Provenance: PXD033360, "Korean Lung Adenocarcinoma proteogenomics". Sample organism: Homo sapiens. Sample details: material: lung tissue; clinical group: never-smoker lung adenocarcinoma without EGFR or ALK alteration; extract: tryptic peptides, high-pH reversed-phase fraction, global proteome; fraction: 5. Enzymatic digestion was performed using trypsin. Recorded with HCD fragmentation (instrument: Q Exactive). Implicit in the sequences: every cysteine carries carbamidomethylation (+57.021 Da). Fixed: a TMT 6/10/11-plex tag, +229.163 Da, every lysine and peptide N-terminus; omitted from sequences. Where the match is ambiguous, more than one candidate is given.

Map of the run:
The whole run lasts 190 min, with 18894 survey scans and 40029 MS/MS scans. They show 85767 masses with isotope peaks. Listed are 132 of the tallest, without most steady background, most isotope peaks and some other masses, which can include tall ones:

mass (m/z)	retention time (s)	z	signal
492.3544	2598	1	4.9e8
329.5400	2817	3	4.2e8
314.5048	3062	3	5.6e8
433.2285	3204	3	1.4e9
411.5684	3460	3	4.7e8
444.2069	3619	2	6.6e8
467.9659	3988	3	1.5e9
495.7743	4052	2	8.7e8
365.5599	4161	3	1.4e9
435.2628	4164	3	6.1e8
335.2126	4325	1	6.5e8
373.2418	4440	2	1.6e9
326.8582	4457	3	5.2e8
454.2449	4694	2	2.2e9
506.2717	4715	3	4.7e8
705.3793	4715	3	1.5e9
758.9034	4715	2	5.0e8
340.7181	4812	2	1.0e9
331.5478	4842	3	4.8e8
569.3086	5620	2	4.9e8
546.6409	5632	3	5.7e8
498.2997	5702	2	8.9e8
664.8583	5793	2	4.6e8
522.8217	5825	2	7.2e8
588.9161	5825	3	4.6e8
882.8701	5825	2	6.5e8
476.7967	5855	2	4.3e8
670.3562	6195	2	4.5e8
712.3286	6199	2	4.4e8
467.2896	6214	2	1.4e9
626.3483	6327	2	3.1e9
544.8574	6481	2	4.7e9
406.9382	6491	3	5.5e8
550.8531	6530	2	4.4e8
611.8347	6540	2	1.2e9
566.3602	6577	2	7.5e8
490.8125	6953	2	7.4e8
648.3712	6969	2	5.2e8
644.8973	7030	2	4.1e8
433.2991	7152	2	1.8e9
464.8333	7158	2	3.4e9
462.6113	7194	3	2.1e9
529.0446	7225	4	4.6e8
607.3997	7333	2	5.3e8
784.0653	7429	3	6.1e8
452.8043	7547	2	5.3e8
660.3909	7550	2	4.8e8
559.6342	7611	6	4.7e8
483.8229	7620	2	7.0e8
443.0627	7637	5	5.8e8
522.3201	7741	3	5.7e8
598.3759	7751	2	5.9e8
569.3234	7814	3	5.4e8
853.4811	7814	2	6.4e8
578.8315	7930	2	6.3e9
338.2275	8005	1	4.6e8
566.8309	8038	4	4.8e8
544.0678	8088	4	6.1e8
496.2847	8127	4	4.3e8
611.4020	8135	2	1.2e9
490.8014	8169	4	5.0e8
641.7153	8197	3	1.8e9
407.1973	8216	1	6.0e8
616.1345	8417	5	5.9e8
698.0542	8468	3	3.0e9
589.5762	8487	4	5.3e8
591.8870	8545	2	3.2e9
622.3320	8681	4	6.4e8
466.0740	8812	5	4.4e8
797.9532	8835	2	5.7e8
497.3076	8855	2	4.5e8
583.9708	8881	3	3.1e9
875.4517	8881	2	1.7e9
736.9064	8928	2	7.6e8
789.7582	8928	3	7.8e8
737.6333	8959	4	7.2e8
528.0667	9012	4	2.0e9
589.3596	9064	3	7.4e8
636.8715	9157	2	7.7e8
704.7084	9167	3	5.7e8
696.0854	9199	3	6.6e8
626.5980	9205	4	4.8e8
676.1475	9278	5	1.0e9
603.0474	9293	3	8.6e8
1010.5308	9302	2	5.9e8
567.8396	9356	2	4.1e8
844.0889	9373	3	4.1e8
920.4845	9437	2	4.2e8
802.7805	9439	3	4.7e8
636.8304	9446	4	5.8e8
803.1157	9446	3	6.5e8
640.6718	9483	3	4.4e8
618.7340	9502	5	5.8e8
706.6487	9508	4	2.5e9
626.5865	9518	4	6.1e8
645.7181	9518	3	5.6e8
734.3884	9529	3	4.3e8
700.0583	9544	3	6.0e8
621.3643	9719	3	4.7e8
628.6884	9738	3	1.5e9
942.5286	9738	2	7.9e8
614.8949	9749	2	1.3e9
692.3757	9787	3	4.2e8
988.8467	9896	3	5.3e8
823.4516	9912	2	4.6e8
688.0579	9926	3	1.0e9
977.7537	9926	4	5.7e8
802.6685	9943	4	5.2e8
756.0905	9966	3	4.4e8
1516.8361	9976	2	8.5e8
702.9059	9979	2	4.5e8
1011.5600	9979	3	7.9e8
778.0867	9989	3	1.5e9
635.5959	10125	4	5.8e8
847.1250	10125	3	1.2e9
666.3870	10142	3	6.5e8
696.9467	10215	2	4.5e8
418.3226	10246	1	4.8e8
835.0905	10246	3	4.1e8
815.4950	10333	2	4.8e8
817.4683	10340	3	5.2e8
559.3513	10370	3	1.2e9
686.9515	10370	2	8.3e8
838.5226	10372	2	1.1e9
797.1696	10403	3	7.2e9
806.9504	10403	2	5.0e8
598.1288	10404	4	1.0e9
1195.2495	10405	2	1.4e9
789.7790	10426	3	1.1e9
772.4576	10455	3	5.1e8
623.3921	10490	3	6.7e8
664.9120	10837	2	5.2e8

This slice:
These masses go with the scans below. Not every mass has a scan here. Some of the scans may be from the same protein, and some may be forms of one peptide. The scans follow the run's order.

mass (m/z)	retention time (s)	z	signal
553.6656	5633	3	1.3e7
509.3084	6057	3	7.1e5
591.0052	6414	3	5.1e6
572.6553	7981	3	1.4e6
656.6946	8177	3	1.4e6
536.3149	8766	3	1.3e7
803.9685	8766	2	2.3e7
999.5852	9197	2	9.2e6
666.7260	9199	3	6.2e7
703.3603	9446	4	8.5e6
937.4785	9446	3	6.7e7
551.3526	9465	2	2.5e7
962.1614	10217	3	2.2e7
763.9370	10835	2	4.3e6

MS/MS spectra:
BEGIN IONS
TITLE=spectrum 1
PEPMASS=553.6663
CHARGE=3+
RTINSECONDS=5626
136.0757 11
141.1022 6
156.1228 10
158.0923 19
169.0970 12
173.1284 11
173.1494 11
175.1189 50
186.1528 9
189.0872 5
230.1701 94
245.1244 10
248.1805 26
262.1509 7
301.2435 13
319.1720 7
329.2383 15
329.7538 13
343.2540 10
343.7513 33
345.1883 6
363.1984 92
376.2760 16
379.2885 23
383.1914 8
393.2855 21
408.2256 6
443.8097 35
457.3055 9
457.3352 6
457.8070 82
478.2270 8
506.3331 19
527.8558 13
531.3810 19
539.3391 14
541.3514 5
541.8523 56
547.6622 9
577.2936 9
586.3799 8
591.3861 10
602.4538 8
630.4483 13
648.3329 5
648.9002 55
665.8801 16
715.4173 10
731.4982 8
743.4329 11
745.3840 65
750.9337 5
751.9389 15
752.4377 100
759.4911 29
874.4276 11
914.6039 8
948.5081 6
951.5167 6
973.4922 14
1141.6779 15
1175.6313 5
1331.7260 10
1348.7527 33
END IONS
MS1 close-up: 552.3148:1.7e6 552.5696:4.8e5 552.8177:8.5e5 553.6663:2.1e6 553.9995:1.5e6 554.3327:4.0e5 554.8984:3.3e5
Putative peptide: VKVEPAVDTSR (very strong, 99%)
Ions assigned:
int. PA-CO 141.1022
y_1-NH3 158.0923
int. PA 169.0970
y_1 175.1189
int. TS 189.0872
cleaved tag 230.1701
y_2-NH3 245.1244
y_2 262.1509
a_1 301.2435
b_1 329.2383
b_2++ 343.7513
y_3-H2O 345.1883
y_3 363.1984
int. PAVD 383.1914
b_3++ 393.2855
int. KV 457.3352
b_4++ 457.8070
y_4 478.2270
b_5++ 506.3331
b_6++ 541.8523
p-H2O+++ 547.6622
y_5 577.2936
int. KVE 586.3799
b_7++ 591.3861
y_6 648.3329
b_8++ 648.9002
y_10++ 665.8801
y_7 745.3840
y_8 874.4276
b_4 914.6039
y_9 973.4922

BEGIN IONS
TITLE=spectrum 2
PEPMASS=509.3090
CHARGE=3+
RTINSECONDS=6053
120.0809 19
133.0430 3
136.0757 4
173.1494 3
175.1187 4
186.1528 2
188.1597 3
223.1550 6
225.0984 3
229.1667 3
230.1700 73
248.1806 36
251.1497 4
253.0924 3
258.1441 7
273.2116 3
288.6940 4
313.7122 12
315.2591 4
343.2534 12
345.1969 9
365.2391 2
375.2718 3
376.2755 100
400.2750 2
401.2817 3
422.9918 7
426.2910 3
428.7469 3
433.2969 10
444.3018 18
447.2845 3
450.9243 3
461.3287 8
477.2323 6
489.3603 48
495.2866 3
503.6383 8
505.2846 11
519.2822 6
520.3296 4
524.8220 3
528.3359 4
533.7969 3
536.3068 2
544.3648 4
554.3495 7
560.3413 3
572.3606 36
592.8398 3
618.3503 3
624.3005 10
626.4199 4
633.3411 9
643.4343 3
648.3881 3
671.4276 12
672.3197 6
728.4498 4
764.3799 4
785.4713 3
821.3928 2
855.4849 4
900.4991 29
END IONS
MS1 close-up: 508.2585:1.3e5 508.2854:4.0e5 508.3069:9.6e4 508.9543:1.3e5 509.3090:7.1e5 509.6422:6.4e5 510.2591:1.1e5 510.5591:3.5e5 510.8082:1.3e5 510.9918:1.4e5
Putative peptide: LTQVGGDHIK (very strong, 99%)
Ions assigned:
int. HI-CO 223.1550
int. DH-CO 225.0984
cleaved tag 230.1700
int. HI 251.1497
int. DH 253.0924
y_3++ 313.7122
a_1 315.2591
b_1 343.2534
y_1 376.2755
b_2-H2O 426.2910
b_2 444.3018
y_2 489.3603
b_8++ 519.2822
a_3 544.3648
b_3-H2O 554.3495
b_3 572.3606
y_3 626.4199
a_4 643.4343
b_4 671.4276
b_5 728.4498
b_6 785.4713
y_6 855.4849
b_7 900.4991

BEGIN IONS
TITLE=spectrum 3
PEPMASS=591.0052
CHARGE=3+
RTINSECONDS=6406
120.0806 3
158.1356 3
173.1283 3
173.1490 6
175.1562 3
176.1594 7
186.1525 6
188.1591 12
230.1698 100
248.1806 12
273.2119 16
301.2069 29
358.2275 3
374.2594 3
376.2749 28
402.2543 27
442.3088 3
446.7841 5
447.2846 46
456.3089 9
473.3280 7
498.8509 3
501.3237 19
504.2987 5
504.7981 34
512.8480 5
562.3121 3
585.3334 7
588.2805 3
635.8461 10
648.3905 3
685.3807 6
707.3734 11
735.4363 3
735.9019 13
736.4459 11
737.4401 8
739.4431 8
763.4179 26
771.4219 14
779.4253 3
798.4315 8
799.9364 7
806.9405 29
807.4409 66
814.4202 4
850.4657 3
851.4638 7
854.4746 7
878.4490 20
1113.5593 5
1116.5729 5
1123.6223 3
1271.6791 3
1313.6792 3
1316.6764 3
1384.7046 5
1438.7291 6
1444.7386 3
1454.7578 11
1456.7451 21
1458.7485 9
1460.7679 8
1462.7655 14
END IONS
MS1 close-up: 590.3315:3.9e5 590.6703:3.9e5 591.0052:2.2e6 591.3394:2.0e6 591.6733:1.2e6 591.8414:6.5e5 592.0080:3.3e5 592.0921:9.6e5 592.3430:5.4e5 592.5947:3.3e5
Putative peptide: ATVFDDCKK (very strong, 99%)
Ions assigned:
immonium F 120.0806
cleaved tag 230.1698
a_1 273.2119
b_1 301.2069
a_2 374.2594
y_1 376.2749
b_2 402.2543
y_3++ 447.2846
a_3 473.3280
b_3 501.3237
y_4++ 504.7981
y_5++ 562.3121
p-NH3+++ 585.3334
y_6++ 635.8461
b_4 648.3905
y_7++ 685.3807
y_8++ 735.9019
b_5 763.4179
b_6 878.4490
y_5 1123.6223

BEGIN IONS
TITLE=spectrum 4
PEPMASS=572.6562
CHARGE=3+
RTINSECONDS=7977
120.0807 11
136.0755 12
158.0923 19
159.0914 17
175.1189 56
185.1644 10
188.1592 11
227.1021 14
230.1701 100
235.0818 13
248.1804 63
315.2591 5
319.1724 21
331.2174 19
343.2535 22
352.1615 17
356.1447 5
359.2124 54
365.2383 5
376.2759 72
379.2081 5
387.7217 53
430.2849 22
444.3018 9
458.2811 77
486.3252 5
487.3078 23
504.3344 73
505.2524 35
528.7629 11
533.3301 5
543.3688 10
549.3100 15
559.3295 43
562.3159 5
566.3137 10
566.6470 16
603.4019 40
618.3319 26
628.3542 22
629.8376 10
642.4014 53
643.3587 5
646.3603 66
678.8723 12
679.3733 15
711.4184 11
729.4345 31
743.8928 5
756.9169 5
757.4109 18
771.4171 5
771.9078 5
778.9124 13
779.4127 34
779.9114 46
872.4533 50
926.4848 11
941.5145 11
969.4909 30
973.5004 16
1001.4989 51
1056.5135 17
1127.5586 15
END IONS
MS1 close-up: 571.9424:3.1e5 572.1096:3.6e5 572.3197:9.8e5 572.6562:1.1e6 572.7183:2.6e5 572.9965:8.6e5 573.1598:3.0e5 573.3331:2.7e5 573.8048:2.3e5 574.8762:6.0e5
Putative peptide: EVLASPDRLWGSR isolated at M+1 (very strong, 99%)
Ions assigned:
y_1-NH3 158.0923
immonium W 159.0914
y_1 175.1189
cleaved tag 230.1701
y_3 319.1724
a_1 331.2174
b_1 359.2124
y_6-NH3++ 379.2081
y_6++ 387.7217
a_2 430.2849
b_2 458.2811
y_4 505.2524
y_9-NH3++ 528.7629
a_3 543.3688
b_8++ 549.3100
p-H2O+++ 566.3137
p-NH3+++ 566.6470
y_5 618.3319
b_4 642.4014
y_12++ 678.8723
y_12++ isotope 679.3733
b_5-H2O 711.4184
b_5 729.4345
y_6-NH3 757.4109
b_7 941.5145
y_8-NH3 969.4909
y_9-NH3 1056.5135
y_10-NH3 1127.5586

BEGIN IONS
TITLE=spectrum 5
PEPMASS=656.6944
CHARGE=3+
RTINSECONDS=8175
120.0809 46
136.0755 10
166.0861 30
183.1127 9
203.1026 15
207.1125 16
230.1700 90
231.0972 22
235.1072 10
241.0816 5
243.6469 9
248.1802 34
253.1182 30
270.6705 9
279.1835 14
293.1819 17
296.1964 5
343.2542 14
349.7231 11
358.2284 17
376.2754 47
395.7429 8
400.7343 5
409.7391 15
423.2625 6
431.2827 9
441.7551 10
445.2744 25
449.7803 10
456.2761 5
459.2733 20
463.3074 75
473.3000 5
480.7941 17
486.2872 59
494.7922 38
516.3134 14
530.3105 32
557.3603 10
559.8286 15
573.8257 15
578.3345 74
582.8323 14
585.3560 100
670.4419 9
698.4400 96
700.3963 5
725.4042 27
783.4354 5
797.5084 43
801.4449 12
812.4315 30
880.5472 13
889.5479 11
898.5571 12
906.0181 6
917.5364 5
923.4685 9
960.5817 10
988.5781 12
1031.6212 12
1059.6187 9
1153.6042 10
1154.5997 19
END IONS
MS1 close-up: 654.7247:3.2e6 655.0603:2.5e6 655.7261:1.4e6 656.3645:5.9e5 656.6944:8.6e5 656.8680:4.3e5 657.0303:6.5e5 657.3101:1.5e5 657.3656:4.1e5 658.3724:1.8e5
Putative peptide: QQVLVTEESFDSK (very strong, 99%)
Ions assigned:
immonium F 120.0809
int. TE-CO 203.1026
int. SF-CO 207.1125
cleaved tag 230.1700
int. TE 231.0972
int. SF 235.1072
b_1 358.2284
y_1 376.2754
y_2 463.3074
b_2 486.2872
a_3 557.3603
y_3 578.3345
b_3 585.3560
a_4 670.4419
b_4 698.4400
y_4 725.4042
b_5 797.5084
y_5 812.4315
b_6-H2O 880.5472
b_6 898.5571
y_6-H2O 923.4685

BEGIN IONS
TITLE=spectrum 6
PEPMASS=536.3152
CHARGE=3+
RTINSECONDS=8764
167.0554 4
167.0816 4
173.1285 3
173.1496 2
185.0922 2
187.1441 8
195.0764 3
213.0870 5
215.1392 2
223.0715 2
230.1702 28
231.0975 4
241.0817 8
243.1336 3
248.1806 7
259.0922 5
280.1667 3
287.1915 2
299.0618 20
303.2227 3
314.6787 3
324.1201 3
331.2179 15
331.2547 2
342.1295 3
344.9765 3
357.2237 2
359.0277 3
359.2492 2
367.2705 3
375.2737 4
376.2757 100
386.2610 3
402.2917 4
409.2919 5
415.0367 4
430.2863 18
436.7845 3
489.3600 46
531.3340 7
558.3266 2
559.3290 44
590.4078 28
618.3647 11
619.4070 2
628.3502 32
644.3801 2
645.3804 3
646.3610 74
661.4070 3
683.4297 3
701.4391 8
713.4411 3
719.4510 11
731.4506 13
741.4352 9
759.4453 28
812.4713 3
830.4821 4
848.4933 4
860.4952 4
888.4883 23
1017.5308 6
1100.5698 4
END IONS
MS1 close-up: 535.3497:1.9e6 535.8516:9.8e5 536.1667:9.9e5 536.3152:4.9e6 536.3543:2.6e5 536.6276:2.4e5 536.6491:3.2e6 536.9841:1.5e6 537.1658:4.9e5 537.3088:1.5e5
Putative peptide: TVESLEETLK (very strong, 99%)
Ions assigned:
int. TL-CO 187.1441
int. ET-H2O 213.0870
int. TL 215.1392
cleaved tag 230.1702
int. ET 231.0975
int. EE-H2O 241.0817
int. LE 243.1336
int. EE 259.0922
y_3-NH3++ 287.1915
a_1 303.2227
b_1 331.2179
y_1-NH3 359.2492
y_1 376.2757
a_2 402.2917
b_2 430.2863
y_2 489.3600
a_3 531.3340
b_3 559.3290
y_3 590.4078
a_4 618.3647
b_4-H2O 628.3502
b_4 646.3610
y_4-H2O 701.4391
y_4 719.4510
a_5 731.4506
b_5-H2O 741.4352
b_5 759.4453
y_5-H2O 830.4821
y_5 848.4933
a_6 860.4952
b_6 888.4883
b_7 1017.5308
b_8-H2O 1100.5698

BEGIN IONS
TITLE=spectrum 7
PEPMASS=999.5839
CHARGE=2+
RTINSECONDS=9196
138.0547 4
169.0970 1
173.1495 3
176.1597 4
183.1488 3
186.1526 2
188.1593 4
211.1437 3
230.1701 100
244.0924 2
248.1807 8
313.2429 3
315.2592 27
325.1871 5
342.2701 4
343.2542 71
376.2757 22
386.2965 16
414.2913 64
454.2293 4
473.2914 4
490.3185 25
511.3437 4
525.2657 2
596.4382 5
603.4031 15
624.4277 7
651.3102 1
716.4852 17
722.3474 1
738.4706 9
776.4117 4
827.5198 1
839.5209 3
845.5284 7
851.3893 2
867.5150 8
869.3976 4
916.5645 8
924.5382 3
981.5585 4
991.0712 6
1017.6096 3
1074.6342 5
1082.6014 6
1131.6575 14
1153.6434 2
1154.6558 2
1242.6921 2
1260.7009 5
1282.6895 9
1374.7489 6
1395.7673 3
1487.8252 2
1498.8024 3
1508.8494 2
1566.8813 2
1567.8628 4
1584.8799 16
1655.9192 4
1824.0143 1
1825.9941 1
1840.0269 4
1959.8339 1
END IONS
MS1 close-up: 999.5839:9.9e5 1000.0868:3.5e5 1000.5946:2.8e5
Putative peptide: LAPLNEGGTAELLNK (very strong, 99%)
Ions assigned:
int. AP 169.0970
int. PL-CO 183.1488
int. PL 211.1437
cleaved tag 230.1701
int. NE 244.0924
a_1 315.2592
int. PLN 325.1871
b_1 343.2542
y_1 376.2757
a_2 386.2965
b_2 414.2913
int. PLNE 454.2293
y_2-NH3 473.2914
y_2 490.3185
b_3 511.3437
y_3 603.4031
b_4 624.4277
y_4 716.4852
b_5 738.4706
y_5-H2O 827.5198
a_6 839.5209
y_5 845.5284
b_6 867.5150
y_6 916.5645
b_7 924.5382
b_8 981.5585
p-NH3++ 991.0712
y_7 1017.6096
y_8 1074.6342
b_9 1082.6014
y_9 1131.6575
b_10 1153.6434
b_10 isotope 1154.6558
y_10-H2O 1242.6921
y_10 1260.7009
b_11 1282.6895
y_11 1374.7489
b_12 1395.7673
y_12 1487.8252
b_13 1508.8494
y_13-H2O 1566.8813
y_13-NH3 1567.8628
y_13 1584.8799
y_14 1655.9192

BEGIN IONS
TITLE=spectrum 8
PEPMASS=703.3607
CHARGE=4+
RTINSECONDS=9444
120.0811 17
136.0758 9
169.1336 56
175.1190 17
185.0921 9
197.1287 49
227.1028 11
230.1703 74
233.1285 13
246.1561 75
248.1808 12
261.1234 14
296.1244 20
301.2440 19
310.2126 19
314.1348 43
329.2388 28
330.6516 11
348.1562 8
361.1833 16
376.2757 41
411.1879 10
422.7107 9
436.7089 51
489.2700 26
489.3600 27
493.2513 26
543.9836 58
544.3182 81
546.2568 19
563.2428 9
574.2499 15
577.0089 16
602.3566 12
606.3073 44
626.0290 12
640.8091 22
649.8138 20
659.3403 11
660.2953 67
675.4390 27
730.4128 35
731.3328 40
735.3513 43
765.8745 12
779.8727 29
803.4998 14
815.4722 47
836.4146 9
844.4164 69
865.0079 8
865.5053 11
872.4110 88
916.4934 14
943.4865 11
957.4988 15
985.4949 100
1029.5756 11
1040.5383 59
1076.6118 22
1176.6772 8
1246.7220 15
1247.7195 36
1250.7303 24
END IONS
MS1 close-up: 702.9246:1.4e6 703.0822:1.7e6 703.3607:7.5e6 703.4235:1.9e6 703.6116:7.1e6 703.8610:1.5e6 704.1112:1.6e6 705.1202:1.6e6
Putative peptide: FNDEHIPESPYLVPVIAPSDDAR (very strong, 99%)
Ions assigned:
immonium F 120.0811
immonium Y 136.0758
int. VP-CO 169.1336
y_1 175.1190
int. SP 185.0921
int. VP 197.1287
int. PE 227.1028
cleaved tag 230.1703
int. PY-CO 233.1285
y_2 246.1561
int. PY 261.1234
int. PES-H2O 296.1244
int. LVP 310.2126
int. PES 314.1348
y_6++ 330.6516
int. SPY 348.1562
y_3 361.1833
int. PESP 411.1879
y_8++ 422.7107
b_5++ 436.7089
b_6++ 493.2513
y_5 563.2428
int. PESPY 574.2499
b_3 606.3073
b_9-H2O++ 640.8091
b_9++ 649.8138
y_6 660.2953
y_7 731.3328
b_4 735.3513
b_11++ 779.8727
b_12++ 836.4146
y_8 844.4164
b_5 872.4110
y_9 943.4865
a_6 957.4988
b_6 985.4949
y_10 1040.5383

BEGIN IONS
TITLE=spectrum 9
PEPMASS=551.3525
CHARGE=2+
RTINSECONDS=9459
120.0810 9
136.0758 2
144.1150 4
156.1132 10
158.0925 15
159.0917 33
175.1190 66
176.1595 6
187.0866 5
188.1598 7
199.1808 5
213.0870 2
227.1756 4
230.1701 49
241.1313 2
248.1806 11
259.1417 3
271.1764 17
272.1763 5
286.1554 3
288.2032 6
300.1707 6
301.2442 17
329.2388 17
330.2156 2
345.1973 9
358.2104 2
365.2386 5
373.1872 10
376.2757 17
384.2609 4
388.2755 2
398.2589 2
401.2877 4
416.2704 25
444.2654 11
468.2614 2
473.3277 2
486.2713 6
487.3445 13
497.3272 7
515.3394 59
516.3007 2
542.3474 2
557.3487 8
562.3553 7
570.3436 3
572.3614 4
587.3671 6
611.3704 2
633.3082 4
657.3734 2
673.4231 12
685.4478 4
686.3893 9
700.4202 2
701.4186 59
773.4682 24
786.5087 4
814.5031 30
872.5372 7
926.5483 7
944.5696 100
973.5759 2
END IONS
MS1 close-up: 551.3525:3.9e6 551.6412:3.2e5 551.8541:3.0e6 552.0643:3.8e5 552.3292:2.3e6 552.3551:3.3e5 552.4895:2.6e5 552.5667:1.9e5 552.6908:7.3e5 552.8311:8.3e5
Putative peptide: VSVWLLR (very strong, 99%)
Ions assigned:
y_1-NH3 158.0925
immonium W 159.0917
y_1 175.1190
int. LL-CO 199.1808
int. LL 227.1756
cleaved tag 230.1701
y_2-NH3 271.1764
int. WL-CO 272.1763
int. VW 286.1554
y_2 288.2032
int. WL 300.1707
a_1 301.2442
b_1 329.2388
int. SVW 373.1872
y_3-NH3 384.2609
a_2 388.2755
b_2-H2O 398.2589
y_3 401.2877
b_2 416.2704
int. SVWL 486.2713
a_3 487.3445
b_3-H2O 497.3272
b_3 515.3394
p-H2O++ 542.3474
y_4-NH3 570.3436
y_4 587.3671
a_4 673.4231
b_4 701.4186
y_6 773.4682
a_5 786.5087
b_5 814.5031

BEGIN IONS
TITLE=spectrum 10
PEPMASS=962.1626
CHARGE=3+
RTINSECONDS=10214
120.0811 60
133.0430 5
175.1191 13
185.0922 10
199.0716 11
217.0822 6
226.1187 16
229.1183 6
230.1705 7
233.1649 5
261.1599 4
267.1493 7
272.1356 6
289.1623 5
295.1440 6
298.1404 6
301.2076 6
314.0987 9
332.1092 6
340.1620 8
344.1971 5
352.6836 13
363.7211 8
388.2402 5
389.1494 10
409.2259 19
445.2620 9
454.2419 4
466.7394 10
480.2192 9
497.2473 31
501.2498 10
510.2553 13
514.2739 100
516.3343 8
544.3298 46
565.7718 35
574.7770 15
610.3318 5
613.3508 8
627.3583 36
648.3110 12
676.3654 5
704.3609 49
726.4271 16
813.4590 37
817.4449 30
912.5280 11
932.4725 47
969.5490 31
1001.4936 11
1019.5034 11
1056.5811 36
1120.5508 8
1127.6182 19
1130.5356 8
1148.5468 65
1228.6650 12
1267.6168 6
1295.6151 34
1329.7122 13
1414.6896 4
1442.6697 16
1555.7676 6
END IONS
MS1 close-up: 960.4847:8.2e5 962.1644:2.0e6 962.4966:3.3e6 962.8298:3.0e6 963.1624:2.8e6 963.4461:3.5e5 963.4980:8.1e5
Putative peptide: ASGVCIDSEFFLTTASGVSVLPQNR (very strong, 99%)
Ions assigned:
immonium F 120.0811
immonium C(cam) 133.0430
y_1 175.1191
int. SE-H2O 199.0716
int. SE 217.0822
int. PQ 226.1187
int. ID 229.1183
cleaved tag 230.1705
int. FL-CO 233.1649
int. FL 261.1599
int. FF-CO 267.1493
y_2-NH3 272.1356
y_2 289.1623
int. FF 295.1440
b_1 301.2076
int. DSE-H2O 314.0987
int. DSE 332.1092
int. PQN 340.1620
y_6++ 363.7211
b_2 388.2402
int. CID 389.1494
b_3 445.2620
y_4-NH3 497.2473
y_4 514.2739
a_4 516.3343
b_4 544.3298
y_5-NH3 610.3318
y_5 627.3583
a_5 676.3654
b_5 704.3609
y_6 726.4271
y_7 813.4590
b_6 817.4449
y_8 912.5280
b_7 932.4725
y_9 969.5490
b_8-H2O 1001.4936
b_8 1019.5034
y_10 1056.5811
a_9 1120.5508
y_11 1127.6182
b_9-H2O 1130.5356
b_9 1148.5468
y_12 1228.6650
a_10 1267.6168
b_10 1295.6151
y_13 1329.7122
b_12 1555.7676

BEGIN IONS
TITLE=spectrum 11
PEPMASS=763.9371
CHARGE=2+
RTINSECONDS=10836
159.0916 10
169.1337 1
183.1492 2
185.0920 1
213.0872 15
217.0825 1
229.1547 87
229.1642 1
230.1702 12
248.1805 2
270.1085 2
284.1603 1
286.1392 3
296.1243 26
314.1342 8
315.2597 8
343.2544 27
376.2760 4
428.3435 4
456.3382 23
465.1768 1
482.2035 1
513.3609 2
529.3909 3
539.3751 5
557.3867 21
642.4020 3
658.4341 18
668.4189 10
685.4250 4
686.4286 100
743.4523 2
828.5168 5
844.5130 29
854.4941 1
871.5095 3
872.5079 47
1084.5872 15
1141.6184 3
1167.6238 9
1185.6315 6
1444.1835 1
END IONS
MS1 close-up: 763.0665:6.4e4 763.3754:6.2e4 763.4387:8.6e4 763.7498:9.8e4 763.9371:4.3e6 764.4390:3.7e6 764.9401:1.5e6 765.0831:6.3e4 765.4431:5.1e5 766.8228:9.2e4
Putative peptide: LLTEWPDTIPL (very strong, 99%)
Ions assigned:
immonium W 159.0916
int. PD-CO 185.0920
int. PD 213.0872
int. DT 217.0825
y_2 229.1547
cleaved tag 230.1702
int. PDT-H2O 296.1243
int. PDT 314.1342
a_1 315.2597
b_1 343.2544
a_2 428.3435
b_2 456.3382
a_3 529.3909
b_3-H2O 539.3751
b_3 557.3867
a_4 658.4341
b_4-H2O 668.4189
b_4 686.4286
a_5 844.5130
b_5-H2O 854.4941
b_5 872.5079
b_7 1084.5872
b_8-H2O 1167.6238
b_8 1185.6315

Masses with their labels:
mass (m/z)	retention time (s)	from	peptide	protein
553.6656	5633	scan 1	VKVEPAVDTSR	FLNB
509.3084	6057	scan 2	LTQVGGDHIK	FLNB
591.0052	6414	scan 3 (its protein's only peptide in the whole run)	ATVFDDCKK	STXBP3 (rests on one peptide)
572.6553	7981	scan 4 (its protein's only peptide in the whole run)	EVLASPDRLWGSR isolated at M+1	TNKS1BP1 (rests on one peptide)
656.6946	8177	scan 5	QQVLVTEESFDSK	CDKAL1
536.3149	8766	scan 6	TVESLEETLK	PTGR1
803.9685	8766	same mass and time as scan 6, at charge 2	TVESLEETLK	PTGR1
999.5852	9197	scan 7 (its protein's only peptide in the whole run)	LAPLNEGGTAELLNK	LZTFL1 (rests on one peptide)
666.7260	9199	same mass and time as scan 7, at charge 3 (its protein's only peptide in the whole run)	LAPLNEGGTAELLNK	LZTFL1 (rests on one peptide)
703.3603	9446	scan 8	FNDEHIPESPYLVPVIAPSDDAR	FLNB
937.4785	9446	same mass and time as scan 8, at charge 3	FNDEHIPESPYLVPVIAPSDDAR	FLNB
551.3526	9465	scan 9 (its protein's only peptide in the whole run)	VSVWLLR	UGT1A6 (rests on one peptide)
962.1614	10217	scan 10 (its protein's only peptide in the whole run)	ASGVCIDSEFFLTTASGVSVLPQNR	SCRN1 (rests on one peptide)
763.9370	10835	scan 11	LLTEWPDTIPL	PTGR1

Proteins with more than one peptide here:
- Scans 1, 2 and 8: 3 peptides of Filamin-B (FLNB, O75369). These scans cover residues 1220-1230, 1258-1267 and 2266-2288 of its 2602 residues.
- Scans 6 and 11: 2 peptides of Prostaglandin reductase 1 (PTGR1, Q14914). These scans cover residues 105-115 and 195-204 of its 329 residues.